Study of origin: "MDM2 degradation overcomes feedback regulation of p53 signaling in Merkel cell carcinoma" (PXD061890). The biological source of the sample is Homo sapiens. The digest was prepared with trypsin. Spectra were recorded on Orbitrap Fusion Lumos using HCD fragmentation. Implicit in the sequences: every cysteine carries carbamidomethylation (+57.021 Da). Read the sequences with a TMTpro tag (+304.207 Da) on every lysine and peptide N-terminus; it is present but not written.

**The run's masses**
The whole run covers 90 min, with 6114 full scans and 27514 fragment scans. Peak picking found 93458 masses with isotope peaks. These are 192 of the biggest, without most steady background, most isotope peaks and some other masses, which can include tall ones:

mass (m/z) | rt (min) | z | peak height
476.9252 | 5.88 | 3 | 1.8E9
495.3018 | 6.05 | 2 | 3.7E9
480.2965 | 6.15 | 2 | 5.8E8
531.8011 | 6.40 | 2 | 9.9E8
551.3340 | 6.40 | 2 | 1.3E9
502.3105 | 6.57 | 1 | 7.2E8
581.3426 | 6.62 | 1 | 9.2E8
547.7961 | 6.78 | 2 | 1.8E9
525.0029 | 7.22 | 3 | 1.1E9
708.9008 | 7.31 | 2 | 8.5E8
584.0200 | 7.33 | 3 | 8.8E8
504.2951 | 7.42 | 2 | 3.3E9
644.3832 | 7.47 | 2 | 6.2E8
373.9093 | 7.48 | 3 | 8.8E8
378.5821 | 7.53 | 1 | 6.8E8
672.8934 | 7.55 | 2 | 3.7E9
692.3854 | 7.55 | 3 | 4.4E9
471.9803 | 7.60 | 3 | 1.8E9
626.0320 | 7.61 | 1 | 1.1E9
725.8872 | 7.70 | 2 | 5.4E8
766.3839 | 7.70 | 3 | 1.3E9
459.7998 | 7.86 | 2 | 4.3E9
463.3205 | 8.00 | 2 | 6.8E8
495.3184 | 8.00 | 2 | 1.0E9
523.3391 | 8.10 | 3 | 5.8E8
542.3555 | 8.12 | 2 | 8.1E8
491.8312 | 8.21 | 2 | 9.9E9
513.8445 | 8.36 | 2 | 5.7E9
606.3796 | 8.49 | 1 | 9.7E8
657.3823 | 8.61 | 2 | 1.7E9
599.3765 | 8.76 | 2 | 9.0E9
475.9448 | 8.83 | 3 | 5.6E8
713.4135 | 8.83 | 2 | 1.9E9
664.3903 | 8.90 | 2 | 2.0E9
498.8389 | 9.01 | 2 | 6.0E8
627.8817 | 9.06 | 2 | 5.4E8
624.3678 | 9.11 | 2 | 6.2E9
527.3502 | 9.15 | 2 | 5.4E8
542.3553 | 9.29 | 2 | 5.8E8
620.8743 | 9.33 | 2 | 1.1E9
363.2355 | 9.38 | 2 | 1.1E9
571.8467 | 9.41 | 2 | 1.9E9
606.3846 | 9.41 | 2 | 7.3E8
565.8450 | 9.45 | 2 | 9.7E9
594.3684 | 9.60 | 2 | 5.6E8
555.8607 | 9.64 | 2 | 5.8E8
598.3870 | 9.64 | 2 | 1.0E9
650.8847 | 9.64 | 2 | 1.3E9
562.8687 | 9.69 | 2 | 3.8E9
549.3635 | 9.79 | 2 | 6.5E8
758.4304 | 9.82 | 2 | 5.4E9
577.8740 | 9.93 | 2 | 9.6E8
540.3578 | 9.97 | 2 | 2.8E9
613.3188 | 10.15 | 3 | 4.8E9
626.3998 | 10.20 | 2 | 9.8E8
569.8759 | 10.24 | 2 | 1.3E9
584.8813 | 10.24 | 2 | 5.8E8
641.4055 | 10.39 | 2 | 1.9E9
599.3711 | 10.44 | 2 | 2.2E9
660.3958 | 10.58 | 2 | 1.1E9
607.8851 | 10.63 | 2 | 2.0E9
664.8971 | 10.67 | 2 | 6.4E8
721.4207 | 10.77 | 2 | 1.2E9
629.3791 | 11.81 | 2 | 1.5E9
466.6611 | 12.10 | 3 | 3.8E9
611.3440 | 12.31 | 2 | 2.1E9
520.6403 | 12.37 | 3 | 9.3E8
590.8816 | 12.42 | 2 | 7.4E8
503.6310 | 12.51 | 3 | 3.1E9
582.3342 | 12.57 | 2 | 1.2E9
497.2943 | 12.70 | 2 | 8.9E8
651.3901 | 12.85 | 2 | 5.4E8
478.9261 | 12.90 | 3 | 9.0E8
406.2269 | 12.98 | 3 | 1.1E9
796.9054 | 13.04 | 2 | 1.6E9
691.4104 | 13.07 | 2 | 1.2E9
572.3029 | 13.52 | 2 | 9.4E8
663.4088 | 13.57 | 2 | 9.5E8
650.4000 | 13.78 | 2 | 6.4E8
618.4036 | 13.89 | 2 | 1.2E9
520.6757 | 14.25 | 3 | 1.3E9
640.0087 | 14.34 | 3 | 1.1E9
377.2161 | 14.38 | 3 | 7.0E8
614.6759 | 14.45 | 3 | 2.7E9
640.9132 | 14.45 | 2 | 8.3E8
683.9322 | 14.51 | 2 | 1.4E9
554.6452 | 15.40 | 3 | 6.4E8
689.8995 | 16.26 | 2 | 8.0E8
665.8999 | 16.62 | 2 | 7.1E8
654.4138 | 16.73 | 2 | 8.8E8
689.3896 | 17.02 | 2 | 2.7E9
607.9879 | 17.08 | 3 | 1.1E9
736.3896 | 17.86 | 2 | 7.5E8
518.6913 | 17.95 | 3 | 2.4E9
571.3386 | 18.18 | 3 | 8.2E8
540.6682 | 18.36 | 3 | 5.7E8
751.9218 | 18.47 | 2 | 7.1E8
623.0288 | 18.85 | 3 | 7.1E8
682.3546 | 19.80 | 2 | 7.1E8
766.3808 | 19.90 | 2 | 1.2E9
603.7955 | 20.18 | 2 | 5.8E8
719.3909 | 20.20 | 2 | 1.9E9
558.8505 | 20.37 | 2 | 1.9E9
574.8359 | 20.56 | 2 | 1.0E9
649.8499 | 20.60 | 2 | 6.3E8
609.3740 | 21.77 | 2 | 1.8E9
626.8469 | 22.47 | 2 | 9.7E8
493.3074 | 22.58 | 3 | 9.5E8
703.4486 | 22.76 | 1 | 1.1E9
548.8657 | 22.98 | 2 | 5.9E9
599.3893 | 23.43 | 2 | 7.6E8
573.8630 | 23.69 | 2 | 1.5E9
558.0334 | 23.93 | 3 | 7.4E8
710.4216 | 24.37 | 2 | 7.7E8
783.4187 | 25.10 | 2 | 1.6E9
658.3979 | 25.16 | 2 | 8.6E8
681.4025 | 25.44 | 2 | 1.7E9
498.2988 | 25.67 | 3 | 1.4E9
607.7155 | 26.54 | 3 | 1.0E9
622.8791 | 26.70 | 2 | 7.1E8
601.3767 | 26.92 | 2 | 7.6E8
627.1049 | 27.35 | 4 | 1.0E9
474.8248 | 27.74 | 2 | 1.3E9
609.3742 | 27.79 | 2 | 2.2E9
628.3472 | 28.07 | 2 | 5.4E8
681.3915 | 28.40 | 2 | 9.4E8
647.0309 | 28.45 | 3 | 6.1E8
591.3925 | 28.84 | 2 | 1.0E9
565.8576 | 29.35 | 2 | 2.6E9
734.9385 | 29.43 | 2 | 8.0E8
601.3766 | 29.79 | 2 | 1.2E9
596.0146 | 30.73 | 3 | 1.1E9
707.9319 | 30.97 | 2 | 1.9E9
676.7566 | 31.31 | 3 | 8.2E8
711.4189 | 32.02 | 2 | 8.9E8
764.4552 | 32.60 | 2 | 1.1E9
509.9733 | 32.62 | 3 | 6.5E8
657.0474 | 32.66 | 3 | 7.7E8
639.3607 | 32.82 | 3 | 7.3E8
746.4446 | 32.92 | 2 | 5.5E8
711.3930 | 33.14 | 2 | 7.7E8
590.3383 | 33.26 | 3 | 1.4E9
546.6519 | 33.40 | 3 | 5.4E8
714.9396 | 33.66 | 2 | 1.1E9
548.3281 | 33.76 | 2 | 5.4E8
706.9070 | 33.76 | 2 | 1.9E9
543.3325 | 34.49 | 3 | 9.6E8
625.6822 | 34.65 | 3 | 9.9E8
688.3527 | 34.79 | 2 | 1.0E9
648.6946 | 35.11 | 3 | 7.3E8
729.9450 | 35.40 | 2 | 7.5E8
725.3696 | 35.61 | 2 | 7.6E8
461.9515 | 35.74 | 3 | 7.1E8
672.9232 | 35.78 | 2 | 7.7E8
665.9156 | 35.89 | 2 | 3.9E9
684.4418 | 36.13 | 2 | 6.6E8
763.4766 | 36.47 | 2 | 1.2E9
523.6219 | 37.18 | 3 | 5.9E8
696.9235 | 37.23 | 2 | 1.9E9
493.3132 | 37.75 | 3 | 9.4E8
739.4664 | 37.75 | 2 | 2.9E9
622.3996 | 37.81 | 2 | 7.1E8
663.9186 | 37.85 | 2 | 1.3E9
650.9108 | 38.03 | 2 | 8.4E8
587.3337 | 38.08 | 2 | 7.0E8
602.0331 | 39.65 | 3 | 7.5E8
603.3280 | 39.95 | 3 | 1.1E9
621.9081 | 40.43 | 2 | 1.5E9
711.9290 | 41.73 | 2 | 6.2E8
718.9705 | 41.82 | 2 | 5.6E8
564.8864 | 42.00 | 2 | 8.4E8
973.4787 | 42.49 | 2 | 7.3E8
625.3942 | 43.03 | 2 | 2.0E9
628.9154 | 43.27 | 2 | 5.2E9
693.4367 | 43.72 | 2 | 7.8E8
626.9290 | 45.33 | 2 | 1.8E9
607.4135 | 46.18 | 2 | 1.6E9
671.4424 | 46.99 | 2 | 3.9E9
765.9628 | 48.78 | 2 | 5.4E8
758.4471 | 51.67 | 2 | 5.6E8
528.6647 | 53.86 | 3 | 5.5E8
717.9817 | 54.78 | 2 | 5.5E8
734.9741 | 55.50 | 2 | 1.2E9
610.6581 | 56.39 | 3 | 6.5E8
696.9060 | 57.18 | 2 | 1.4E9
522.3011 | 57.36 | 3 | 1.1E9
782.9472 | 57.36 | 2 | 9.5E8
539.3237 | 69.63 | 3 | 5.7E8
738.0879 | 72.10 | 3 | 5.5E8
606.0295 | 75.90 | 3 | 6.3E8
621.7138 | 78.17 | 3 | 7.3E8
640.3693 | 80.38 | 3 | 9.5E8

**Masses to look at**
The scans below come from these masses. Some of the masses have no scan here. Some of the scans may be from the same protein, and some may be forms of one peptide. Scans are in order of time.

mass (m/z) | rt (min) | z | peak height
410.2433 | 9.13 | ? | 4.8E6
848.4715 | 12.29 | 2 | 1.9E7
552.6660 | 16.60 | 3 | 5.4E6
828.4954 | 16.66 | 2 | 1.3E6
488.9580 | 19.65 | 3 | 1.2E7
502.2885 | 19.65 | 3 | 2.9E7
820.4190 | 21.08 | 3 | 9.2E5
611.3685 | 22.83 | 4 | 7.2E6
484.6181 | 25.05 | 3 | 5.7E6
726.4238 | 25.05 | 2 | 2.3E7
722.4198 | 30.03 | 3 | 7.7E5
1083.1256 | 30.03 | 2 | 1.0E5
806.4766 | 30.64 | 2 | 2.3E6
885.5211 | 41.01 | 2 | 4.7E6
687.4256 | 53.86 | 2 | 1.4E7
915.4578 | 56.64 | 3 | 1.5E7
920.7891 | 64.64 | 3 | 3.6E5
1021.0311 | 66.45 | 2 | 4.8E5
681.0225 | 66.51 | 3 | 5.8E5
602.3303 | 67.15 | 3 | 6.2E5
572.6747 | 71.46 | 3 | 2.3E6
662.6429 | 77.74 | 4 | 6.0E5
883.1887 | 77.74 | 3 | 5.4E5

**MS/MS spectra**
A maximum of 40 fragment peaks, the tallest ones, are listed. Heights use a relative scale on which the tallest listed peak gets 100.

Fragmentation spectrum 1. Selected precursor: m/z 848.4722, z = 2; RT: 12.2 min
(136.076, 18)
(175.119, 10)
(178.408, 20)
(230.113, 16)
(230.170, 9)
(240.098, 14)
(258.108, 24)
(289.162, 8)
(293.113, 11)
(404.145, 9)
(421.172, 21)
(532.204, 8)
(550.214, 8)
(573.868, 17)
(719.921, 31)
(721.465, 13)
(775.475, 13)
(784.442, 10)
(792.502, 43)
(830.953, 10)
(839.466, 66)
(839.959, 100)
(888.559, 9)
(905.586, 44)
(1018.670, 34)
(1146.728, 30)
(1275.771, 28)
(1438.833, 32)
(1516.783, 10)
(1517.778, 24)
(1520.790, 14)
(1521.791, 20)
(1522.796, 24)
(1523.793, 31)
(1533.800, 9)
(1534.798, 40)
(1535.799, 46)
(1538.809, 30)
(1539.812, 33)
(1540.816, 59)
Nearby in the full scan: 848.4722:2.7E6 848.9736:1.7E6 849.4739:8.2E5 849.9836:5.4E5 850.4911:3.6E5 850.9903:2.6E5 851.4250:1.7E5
What each peak is: none made
Call: unassigned

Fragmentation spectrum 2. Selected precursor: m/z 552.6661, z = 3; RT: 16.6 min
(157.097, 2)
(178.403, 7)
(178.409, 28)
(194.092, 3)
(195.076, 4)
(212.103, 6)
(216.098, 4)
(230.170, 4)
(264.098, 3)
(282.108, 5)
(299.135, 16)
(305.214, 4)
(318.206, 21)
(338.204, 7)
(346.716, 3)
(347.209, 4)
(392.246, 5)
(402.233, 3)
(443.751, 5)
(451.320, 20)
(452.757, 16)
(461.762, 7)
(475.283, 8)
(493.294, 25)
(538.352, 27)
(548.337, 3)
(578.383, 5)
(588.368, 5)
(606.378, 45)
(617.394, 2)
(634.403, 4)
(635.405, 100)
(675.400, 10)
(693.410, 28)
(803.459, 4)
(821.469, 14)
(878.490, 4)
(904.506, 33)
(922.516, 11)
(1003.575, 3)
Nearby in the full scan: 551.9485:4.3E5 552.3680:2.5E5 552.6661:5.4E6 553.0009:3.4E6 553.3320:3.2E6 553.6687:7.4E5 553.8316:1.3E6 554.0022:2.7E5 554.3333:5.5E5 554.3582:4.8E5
What each peak is: 451.32: y(1) +K | 538.35: y(2) +S | 635.41: y(3) +P | 318.21: y(3) 2+ | 392.25: b(1) +S | 493.29: b(2) +T | 606.38: b(3) +L | 693.41: b(4) +S | 821.47: b(5) +Q | 922.52: b(6) +T | 617.39: y(3)-H2O | 475.28: b(2)-H2O | 588.37: b(3)-H2O | 675.40: b(4)-H2O | 803.46: b(5)-H2O | 904.51: b(6)-H2O | 1003.58: b(7)-H2O | 578.38: a(3) | 216.10: int. SQ | 305.21: whole tag
Call: STLSQTVPSK, 0.99
Source protein: Anillin (ANLN, Q9NQW6)

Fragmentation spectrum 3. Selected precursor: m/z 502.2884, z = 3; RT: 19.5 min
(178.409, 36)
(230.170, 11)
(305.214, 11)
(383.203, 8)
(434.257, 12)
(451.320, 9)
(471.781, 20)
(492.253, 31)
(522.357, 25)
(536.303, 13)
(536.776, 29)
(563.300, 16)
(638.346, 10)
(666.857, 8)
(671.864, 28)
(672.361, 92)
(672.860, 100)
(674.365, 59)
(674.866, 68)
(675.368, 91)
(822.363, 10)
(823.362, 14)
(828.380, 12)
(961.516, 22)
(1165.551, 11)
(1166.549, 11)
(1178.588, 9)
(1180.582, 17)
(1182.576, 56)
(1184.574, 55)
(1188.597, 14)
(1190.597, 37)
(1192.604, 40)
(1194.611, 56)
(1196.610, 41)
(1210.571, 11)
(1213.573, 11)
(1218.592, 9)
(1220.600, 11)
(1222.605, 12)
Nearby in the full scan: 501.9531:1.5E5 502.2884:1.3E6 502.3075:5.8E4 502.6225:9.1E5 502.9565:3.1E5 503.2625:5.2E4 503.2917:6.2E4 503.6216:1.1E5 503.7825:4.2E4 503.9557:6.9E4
What each peak is: 451.32: y(1) +K | 522.36: y(2) +A | 471.78: y(6) 2+ | 536.30: y(7) 2+ +E | 434.26: b(1) +E | 563.30: b(2) +E | 305.21: whole tag
Call: EELVADAK plus a sodium ion in place of a proton (+21.982 Da), site not determined, 0.35
Source protein: Neurofilament medium polypeptide (NEFM, P07197), if the peptide is right

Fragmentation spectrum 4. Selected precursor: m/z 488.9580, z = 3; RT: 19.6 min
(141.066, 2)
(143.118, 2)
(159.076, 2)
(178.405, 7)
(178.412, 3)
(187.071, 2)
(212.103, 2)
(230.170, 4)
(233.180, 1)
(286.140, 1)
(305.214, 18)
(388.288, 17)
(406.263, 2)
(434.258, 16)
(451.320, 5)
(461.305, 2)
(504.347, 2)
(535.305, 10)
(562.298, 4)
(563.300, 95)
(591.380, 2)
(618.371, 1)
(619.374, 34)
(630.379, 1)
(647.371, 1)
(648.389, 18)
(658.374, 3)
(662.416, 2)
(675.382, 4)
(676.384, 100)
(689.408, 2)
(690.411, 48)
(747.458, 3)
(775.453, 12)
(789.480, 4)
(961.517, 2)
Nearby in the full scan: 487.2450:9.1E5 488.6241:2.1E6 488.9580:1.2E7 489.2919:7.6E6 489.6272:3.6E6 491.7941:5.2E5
What each peak is: none made
Call: unassigned

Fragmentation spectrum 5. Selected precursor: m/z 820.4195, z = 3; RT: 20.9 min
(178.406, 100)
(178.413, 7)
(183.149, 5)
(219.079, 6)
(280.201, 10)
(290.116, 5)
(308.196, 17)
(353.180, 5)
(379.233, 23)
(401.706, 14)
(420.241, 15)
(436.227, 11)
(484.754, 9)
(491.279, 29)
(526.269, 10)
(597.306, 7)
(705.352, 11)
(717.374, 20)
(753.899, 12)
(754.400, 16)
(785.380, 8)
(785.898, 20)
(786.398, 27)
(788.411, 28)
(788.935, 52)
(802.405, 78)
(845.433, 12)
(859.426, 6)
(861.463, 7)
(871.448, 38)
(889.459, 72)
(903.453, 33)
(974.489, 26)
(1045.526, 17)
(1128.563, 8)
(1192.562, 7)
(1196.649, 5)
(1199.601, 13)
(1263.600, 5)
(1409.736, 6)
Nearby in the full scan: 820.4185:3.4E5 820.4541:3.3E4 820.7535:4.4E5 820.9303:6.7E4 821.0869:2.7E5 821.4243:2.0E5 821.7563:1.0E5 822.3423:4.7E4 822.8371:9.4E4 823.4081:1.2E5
What each peak is: 705.35: y(7) | 353.18: y(7) 2+ | 802.41: y(8) +P | 401.71: y(8) 2+ | 903.45: y(9) +T | 974.49: y(10) +A | 1045.53: y(11) +A | 1192.56: y(12) +M[+15.9949] | 1263.60: y(13) +A | 785.90: y(16) 2+ +PPI | 420.24: b(1) +D | 491.28: b(2) +A | 717.37: b(4) +PE | 788.41: b(5) +A | 889.46: b(6) +T | 1196.65: b(9) +PPI | 785.38: y(8)-NH3 | 1128.56: y(12)-CH4SO | 1199.60: y(13)-CH4SO | 1409.74: y(15)-CH4SO | 753.90: y(16)-CH4SO 2+ | 871.45: b(6)-H2O | 861.46: a(6) | 219.08: int. AM[+15.9949] | 290.12: int. AM[+15.9949]A | 308.20: int. PPI | 379.23: int. PPIA | 526.27: int. PPIAM[+15.9949] | 597.31: int. PPIAM[+15.9949]A | 754.40: y(16)-CH4SO 2+ 13C | 786.40: y(16) 2+ 13C
Call: DAPEATPPIAM[+15.9949]AATPPASTSSR, 0.99
Source protein: Pleckstrin homology-like domain family B member 3 (PHLDB3, Q6NSJ2)

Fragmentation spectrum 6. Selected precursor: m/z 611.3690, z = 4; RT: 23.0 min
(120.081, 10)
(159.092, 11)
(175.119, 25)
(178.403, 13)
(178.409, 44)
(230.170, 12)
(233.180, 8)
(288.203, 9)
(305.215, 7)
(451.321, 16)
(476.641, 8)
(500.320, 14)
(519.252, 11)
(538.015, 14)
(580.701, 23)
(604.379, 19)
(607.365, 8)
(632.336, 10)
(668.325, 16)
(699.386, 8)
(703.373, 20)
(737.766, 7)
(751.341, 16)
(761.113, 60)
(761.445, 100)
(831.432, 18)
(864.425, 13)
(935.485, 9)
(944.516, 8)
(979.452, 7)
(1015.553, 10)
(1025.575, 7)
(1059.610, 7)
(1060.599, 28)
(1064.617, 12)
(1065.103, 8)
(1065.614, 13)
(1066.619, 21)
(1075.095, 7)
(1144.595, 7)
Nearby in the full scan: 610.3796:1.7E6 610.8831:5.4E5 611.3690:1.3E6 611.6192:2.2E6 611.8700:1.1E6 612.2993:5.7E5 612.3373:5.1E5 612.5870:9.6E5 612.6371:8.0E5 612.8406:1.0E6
What each peak is: 175.12: y(1) +R | 519.25: y(4) +SQE | 632.34: y(5) +L | 703.37: y(6) +A | 831.43: y(7) +Q | 944.52: y(8) +L | 1015.55: y(9) +A | 1144.60: y(10) +E | 476.64: b(4) 3+ | 500.32: b(5) 3+ +A | 538.02: b(6) 3+ +L | 580.70: b(7) 3+ +Q | 604.38: b(8) 3+ +A | 305.22: whole tag
Call: KKEEALQALSQER, 0.99
Source protein: Pleckstrin homology-like domain family B member 3 (PHLDB3, Q6NSJ2)

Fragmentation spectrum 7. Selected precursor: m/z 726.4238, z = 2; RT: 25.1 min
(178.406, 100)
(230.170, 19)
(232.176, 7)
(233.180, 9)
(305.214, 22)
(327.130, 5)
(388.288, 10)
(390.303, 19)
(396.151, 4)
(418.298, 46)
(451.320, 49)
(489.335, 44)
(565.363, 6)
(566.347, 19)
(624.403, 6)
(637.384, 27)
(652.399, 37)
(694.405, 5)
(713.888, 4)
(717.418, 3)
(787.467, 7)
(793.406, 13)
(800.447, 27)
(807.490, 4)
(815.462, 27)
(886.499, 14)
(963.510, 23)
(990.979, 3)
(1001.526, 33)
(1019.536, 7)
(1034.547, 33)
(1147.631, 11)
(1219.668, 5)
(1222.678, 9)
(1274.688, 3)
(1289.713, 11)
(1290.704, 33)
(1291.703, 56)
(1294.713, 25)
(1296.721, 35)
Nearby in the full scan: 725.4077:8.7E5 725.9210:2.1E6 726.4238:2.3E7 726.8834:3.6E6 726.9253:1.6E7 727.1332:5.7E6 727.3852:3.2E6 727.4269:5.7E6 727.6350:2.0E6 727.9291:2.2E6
What each peak is: 451.32: y(1) +K | 566.35: y(2) +D | 637.38: y(3) +A | 800.45: y(4) +Y | 963.51: y(5) +Y | 1034.55: y(6) +A | 418.30: b(1) +L | 489.34: b(2) +A | 652.40: b(3) +Y | 815.46: b(4) +Y | 886.50: b(5) +A | 1001.53: b(6) +D | 390.30: a(1) | 624.40: a(3) | 787.47: a(4) | 717.42: prec-H2O 2+ | 305.21: whole tag
Call: LAYYADK, 0.99
Source protein: Pleckstrin homology-like domain family B member 3 (PHLDB3, Q6NSJ2)

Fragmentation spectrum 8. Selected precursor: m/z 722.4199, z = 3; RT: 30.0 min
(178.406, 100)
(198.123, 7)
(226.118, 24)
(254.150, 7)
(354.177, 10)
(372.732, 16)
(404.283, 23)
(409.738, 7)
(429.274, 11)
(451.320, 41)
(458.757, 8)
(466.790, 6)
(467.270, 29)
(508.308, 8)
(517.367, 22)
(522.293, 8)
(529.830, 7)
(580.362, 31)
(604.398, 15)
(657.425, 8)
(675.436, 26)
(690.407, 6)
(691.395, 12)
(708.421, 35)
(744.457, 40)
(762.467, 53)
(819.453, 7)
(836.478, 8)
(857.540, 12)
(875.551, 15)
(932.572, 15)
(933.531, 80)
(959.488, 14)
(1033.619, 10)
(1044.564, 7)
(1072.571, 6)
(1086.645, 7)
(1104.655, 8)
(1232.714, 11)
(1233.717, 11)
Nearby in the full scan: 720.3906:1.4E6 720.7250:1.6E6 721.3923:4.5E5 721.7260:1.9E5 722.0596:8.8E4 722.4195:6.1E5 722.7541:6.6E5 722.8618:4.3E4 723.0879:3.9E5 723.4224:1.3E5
What each peak is: 451.32: y(1) +K | 580.36: y(2) +E | 708.42: y(3) +Q | 836.48: y(4) +Q | 933.53: y(5) +P | 467.27: y(5) 2+ | 404.28: b(1) +V | 517.37: b(2) +I | 604.40: b(3) +S | 675.44: b(4) +A | 762.47: b(5) +S | 875.55: b(6) +L | 932.57: b(7) +G | 1033.62: b(8) +T | 1104.66: b(9) +A | 1232.71: b(10) +Q | 690.41: y(3)-H2O | 691.40: y(3)-NH3 | 819.45: y(4)-NH3 | 409.74: y(4)-H2O 2+ | 458.76: y(5)-NH3 2+ | 1044.56: y(6)-NH3 | 522.29: y(6)-H2O 2+ | 657.43: b(4)-H2O | 744.46: b(5)-H2O | 857.54: b(6)-H2O | 1086.65: b(9)-H2O | 198.12: int. QP-CO | 226.12: int. QP | 354.18: int. QPQ | 1233.72: b(10) 13C
Call: VISASLGTAQPQQEK, 0.99
Source protein: BRD4-interacting chromatin-remodeling complex-associated protein-like (BICRAL, Q6AI39)

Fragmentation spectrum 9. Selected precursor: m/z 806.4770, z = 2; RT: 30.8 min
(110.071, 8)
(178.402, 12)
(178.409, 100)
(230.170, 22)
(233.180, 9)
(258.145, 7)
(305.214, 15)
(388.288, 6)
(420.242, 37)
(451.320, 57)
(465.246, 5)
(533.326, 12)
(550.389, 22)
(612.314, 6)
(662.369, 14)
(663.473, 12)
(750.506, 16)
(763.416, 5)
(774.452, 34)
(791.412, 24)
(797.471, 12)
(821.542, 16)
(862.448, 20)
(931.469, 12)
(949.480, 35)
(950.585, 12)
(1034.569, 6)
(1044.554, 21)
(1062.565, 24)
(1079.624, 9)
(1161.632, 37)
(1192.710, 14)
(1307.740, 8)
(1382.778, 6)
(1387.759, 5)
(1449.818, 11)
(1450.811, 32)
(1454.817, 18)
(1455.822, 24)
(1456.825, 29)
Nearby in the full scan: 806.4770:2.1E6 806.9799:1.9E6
What each peak is: 451.32: y(1) +K | 550.39: y(2) +V | 663.47: y(3) +L | 750.51: y(4) +S | 821.54: y(5) +A | 950.59: y(6) +E | 1079.62: y(7) +E | 1192.71: y(8) +I | 420.24: b(1) +D | 533.33: b(2) +I | 662.37: b(3) +E | 791.41: b(4) +E | 862.45: b(5) +A | 949.48: b(6) +S | 1062.57: b(7) +L | 1161.63: b(8) +V | 931.47: b(6)-H2O | 1044.55: b(7)-H2O | 763.42: a(4) | 1034.57: a(7) | 797.47: prec-H2O 2+ | 305.21: whole tag
Call: DIEEASLVK, 0.99
Source protein: Neurofilament medium polypeptide (NEFM, P07197)

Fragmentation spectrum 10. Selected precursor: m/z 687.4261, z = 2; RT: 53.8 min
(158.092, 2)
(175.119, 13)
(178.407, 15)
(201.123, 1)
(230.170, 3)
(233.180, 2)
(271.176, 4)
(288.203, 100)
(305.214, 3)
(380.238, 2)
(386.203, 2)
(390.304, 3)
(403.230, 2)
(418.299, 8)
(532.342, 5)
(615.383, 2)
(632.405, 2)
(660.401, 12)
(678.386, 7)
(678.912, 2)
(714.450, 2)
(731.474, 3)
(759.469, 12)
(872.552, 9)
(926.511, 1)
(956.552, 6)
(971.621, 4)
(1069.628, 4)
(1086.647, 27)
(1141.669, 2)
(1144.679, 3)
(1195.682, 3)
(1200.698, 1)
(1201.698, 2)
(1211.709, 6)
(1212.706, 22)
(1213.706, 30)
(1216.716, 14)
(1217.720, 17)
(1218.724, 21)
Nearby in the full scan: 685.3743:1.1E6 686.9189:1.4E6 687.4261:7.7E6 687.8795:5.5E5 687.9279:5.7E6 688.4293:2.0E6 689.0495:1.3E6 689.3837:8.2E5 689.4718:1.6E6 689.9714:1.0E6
What each peak is: 175.12: y(1) +R | 288.20: y(2) +I | 403.23: y(3) +D | 615.38: y(5) +LV | 714.45: y(6) +V | 956.55: y(8) +NQ | 418.30: b(1) +L | 532.34: b(2) +N | 660.40: b(3) +Q | 759.47: b(4) +V | 872.55: b(5) +L | 971.62: b(6) +V | 1086.65: b(7) +D | 158.09: y(1)-NH3 | 271.18: y(2)-NH3 | 386.20: y(3)-NH3 | 1069.63: b(7)-NH3 | 390.30: a(1) | 632.41: a(3) | 731.47: a(4) | 678.91: prec-NH3 2+ | 305.21: whole tag
Call: LNQVLVDIR, 0.99
Source protein: Anillin (ANLN, Q9NQW6)

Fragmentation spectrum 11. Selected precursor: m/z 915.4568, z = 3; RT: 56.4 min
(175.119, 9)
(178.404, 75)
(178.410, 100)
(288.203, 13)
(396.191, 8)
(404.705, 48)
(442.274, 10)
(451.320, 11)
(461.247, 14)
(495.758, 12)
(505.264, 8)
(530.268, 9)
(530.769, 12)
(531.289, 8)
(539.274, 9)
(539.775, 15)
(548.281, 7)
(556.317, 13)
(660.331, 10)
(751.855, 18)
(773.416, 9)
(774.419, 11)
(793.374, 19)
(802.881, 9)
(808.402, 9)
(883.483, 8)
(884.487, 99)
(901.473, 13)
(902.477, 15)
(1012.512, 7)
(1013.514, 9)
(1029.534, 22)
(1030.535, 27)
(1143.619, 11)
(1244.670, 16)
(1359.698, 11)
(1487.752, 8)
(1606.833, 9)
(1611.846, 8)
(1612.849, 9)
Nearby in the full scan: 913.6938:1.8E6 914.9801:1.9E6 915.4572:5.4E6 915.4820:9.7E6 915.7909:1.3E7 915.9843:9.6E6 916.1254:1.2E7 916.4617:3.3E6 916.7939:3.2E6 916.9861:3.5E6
What each peak is: 175.12: y(1) +R | 288.20: y(2) +L | 531.29: y(4) +NE | 660.33: y(5) +E | 773.42: y(6) +L | 901.47: y(7) +Q | 1029.53: y(8) +Q | 442.27: b(1) +H | 556.32: b(2) +N | 808.40: b(4) +HD | 404.71: b(4) 2+ | 461.25: b(5) 2+ +L | 548.28: b(7) 2+ +SS | 1012.51: y(8)-NH3 | 396.19: b(4)-NH3 2+ | 495.76: b(6)-H2O 2+ | 539.27: b(7)-H2O 2+ | 1013.51: y(8)-NH3 13C | 1030.54: y(8) 13C
Call: HNHDLSSYQDTIQQLENELR, 0.99
Source protein: Neurofilament medium polypeptide (NEFM, P07197)

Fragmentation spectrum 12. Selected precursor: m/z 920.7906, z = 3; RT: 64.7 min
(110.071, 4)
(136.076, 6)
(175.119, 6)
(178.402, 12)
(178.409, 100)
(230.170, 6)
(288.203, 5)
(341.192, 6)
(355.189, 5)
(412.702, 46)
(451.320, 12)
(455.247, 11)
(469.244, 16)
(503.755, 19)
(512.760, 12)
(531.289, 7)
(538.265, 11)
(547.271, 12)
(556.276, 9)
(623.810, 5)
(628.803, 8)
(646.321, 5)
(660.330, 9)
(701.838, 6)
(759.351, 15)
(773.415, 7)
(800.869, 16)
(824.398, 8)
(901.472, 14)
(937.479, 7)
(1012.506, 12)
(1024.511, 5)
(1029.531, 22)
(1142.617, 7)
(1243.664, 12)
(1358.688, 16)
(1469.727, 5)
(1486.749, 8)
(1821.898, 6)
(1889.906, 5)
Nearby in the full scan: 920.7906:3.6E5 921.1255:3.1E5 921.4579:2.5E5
What each peak is: 175.12: y(1) +R | 288.20: y(2) +L | 531.29: y(4) +NE | 660.33: y(5) +E | 773.42: y(6) +L | 901.47: y(7) +Q | 1029.53: y(8) +Q | 1142.62: y(9) +I | 1243.66: y(10) +T | 1358.69: y(11) +D | 1486.75: y(12) +Q | 355.19: b(3) 2+ +H[+15.9949]NH | 824.40: b(4) +D | 412.70: b(4) 2+ | 937.48: b(5) +L | 469.24: b(5) 2+ | 1024.51: b(6) +S | 512.76: b(6) 2+ | 556.28: b(7) 2+ +S | 701.84: b(9) 2+ +YQ | 759.35: b(10) 2+ +D | 1012.51: y(8)-NH3 | 1469.73: y(12)-NH3 | 503.76: b(6)-H2O 2+ | 547.27: b(7)-H2O 2+ | 628.80: b(8)-H2O 2+ | 800.87: b(11)-H2O 2+ | 110.07: imm. H | 136.08: imm. Y
Call: H[+15.9949]NHDLSSYQDTIQQLENELR, 0.40; or HNH[+15.9949]DLSSYQDTIQQLENELR, 0.35
Source protein: Neurofilament medium polypeptide (NEFM, P07197), if the peptide is right

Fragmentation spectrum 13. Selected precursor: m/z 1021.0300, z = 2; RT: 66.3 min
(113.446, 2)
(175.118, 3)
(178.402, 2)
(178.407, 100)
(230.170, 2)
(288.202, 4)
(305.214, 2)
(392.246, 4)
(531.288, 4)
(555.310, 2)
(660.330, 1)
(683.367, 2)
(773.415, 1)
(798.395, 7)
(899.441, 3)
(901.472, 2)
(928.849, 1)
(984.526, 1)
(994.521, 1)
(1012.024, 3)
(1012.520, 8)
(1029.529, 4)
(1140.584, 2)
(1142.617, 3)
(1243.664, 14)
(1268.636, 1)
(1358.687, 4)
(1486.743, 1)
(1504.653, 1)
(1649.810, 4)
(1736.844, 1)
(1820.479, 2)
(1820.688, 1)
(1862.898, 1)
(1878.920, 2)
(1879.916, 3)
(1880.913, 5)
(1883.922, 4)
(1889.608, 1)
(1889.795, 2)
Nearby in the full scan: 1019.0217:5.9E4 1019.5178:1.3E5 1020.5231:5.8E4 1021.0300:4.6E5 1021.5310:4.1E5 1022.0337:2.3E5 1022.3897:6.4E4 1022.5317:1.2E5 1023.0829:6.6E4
Compared with scan 11, this peptide measures about 703.30 Da lighter. Shared peaks include scan 11's y(1), y(2), y(4), y(5), y(6), y(7) and y(8).
What each peak is: 175.12: y(1) +R | 288.20: y(2) +L | 531.29: y(4) +NE | 660.33: y(5) +E | 773.42: y(6) +L | 901.47: y(7) +Q | 1029.53: y(8) +Q | 1142.62: y(9) +I | 1243.66: y(10) +T | 1358.69: y(11) +D | 1486.74: y(12) +Q | 1649.81: y(13) +Y | 392.25: b(1) +S | 555.31: b(2) +Y | 683.37: b(3) +Q | 798.40: b(4) +D | 899.44: b(5) +T | 1012.52: b(6) +I | 1140.58: b(7) +Q | 1268.64: b(8) +Q | 994.52: b(6)-H2O | 984.53: a(6) | 1012.02: prec-H2O 2+ | 305.21: whole tag
Call: SYQDTIQQLENELR, 0.99
Source protein: Neurofilament medium polypeptide (NEFM, P07197)

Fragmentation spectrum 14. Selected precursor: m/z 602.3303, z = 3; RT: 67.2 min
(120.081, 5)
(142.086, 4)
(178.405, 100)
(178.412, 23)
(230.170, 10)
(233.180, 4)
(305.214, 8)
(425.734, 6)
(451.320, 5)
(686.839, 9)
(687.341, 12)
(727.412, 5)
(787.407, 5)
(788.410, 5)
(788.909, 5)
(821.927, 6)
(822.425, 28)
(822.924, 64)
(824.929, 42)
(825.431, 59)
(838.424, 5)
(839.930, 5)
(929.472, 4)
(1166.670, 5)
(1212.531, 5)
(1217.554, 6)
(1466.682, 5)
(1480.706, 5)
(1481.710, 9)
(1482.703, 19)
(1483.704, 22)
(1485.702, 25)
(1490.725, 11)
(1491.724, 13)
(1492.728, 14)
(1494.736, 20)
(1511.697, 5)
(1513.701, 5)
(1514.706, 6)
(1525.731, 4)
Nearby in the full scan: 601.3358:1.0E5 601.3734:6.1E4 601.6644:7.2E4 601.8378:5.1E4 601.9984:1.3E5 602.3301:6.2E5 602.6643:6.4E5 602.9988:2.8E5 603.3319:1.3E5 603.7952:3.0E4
What each peak is: 451.32: y(1) +K | 727.41: b(4) | 120.08: imm. F | 305.21: whole tag
Call: GFAFVEFETK with a sodium ion in place of a proton (+21.982 Da) (unlocalised), 0.25
Source protein: La-related protein 7 (LARP7, Q4G0J3), if the peptide is right

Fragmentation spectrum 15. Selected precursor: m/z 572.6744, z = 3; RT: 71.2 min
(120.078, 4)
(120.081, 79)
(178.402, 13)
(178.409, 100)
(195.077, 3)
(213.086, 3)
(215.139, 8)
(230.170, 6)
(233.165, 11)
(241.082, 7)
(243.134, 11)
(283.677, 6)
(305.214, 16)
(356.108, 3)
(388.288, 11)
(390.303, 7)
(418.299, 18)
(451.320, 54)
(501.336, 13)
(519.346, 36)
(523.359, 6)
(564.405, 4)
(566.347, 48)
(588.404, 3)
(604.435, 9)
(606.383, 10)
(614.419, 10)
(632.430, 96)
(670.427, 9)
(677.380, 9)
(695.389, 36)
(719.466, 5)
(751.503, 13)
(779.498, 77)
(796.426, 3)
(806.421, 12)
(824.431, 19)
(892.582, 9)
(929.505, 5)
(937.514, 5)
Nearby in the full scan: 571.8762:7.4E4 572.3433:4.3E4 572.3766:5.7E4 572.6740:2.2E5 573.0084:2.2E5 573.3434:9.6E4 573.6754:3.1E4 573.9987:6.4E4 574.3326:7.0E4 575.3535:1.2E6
What each peak is: 451.32: y(1) +K | 566.35: y(2) +D | 283.68: y(2) 2+ | 695.39: y(3) +E | 824.43: y(4) +E | 937.51: y(5) +L | 418.30: b(1) +I | 519.35: b(2) +T | 632.43: b(3) +L | 779.50: b(4) +F | 892.58: b(5) +L | 677.38: y(3)-H2O | 806.42: y(4)-H2O | 501.34: b(2)-H2O | 614.42: b(3)-H2O | 390.30: a(1) | 604.44: a(3) | 751.50: a(4) | 215.14: int. TL | 243.13: int. LE | 120.08: imm. F | 305.21: whole tag
Call: ITLFLEEDK, 0.99
Source protein: Anillin (ANLN, Q9NQW6)

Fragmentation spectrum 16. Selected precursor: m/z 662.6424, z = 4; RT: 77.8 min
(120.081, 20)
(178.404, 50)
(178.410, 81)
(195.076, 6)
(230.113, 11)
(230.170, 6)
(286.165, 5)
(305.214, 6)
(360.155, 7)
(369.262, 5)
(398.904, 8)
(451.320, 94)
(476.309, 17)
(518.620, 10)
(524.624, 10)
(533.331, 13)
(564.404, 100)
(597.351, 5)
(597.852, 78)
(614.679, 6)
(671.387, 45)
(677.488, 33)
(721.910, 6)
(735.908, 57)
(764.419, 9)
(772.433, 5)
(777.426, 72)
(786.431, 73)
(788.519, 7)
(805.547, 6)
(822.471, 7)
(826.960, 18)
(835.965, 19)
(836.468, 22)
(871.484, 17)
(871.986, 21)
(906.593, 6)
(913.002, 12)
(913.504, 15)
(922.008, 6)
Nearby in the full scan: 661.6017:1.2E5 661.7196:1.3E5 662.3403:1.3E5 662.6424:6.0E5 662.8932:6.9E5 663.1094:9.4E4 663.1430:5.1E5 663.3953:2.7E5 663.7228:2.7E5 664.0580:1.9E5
What each peak is: 451.32: y(1) +K | 564.40: y(2) +L | 677.49: y(3) +L | 805.55: y(4) +Q | 906.59: y(5) +T | 369.26: b(1) 2+ +K | 476.31: b(3) 2+ +VD | 533.33: b(4) 2+ +N | 597.85: b(5) 2+ +E | 671.39: b(6) 2+ +F | 735.91: b(7) 2+ +E | 786.43: b(8) 2+ +T | 835.97: b(9) 2+ +V | 871.48: b(10) 2+ +A | 922.01: b(11) 2+ +T | 788.52: y(4)-NH3 | 777.43: b(8)-H2O 2+ | 826.96: b(9)-H2O 2+ | 913.00: b(11)-H2O 2+ | 230.11: int. TQ | 120.08: imm. F | 305.21: whole tag | 836.47: b(9) 2+ 13C | 871.99: b(10) 2+ 13C | 913.50: b(11)-H2O 2+ 13C
Call: KVDNEFETVATQLLK, 0.99
Source protein: BRD4-interacting chromatin-remodeling complex-associated protein-like (BICRAL, Q6AI39)

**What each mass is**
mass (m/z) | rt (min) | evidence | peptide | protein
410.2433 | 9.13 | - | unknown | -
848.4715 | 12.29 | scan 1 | unknown | -
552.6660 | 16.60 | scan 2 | STLSQTVPSK | ANLN
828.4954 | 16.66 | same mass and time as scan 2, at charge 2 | STLSQTVPSK | ANLN
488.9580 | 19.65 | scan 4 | unknown | -
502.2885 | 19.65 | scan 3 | EELVADAK, carrying a sodium ion in place of a proton (+21.982 Da) at an undetermined site (only a guess) | NEFM, if the peptide is right
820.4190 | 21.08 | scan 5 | DAPEATPPIAM[+15.9949]AATPPASTSSR | PHLDB3
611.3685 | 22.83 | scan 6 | KKEEALQALSQER | PHLDB3
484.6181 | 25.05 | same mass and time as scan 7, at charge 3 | LAYYADK | PHLDB3
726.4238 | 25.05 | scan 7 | LAYYADK | PHLDB3
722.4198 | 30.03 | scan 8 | VISASLGTAQPQQEK | BICRAL
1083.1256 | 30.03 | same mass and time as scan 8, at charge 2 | VISASLGTAQPQQEK | BICRAL
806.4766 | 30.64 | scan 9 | DIEEASLVK | NEFM
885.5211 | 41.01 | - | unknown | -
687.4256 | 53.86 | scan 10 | LNQVLVDIR | ANLN
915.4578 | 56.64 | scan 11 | HNHDLSSYQDTIQQLENELR | NEFM
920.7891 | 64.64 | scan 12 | H[+15.9949]NHDLSSYQDTIQQLENELR (only a guess) | NEFM, if the peptide is right
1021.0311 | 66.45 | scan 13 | SYQDTIQQLENELR | NEFM
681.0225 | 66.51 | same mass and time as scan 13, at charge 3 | SYQDTIQQLENELR | NEFM
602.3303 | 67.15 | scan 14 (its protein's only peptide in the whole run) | GFAFVEFETK plus a sodium ion in place of a proton (+21.982 Da), site not determined (only a guess) | LARP7, if the peptide is right (rests on one peptide)
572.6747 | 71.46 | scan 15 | ITLFLEEDK | ANLN
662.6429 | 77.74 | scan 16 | KVDNEFETVATQLLK | BICRAL
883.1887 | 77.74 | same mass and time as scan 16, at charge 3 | KVDNEFETVATQLLK | BICRAL

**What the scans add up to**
- Scans 2, 10 and 15: 3 peptides of Anillin (ANLN, Q9NQW6). These scans cover residues 336-345, 522-530 and 1102-1110 of its 1124 residues.
- Scans 5, 6 and 7: 3 peptides of Pleckstrin homology-like domain family B member 3 (PHLDB3, Q6NSJ2). These scans cover residues 70-91, 307-319 and 563-569 of its 640 residues.
- Scans 8 and 16: 2 peptides of BRD4-interacting chromatin-remodeling complex-associated protein-like (BICRAL, Q6AI39). These scans cover residues 656-670 and 751-765 of its 1079 residues.
- Scans 9, 11 and 13: 3 peptides of Neurofilament medium polypeptide (NEFM, P07197). These scans cover residues 209-217 and 352-371 of its 916 residues. Scans 3 and 12 may belong here too.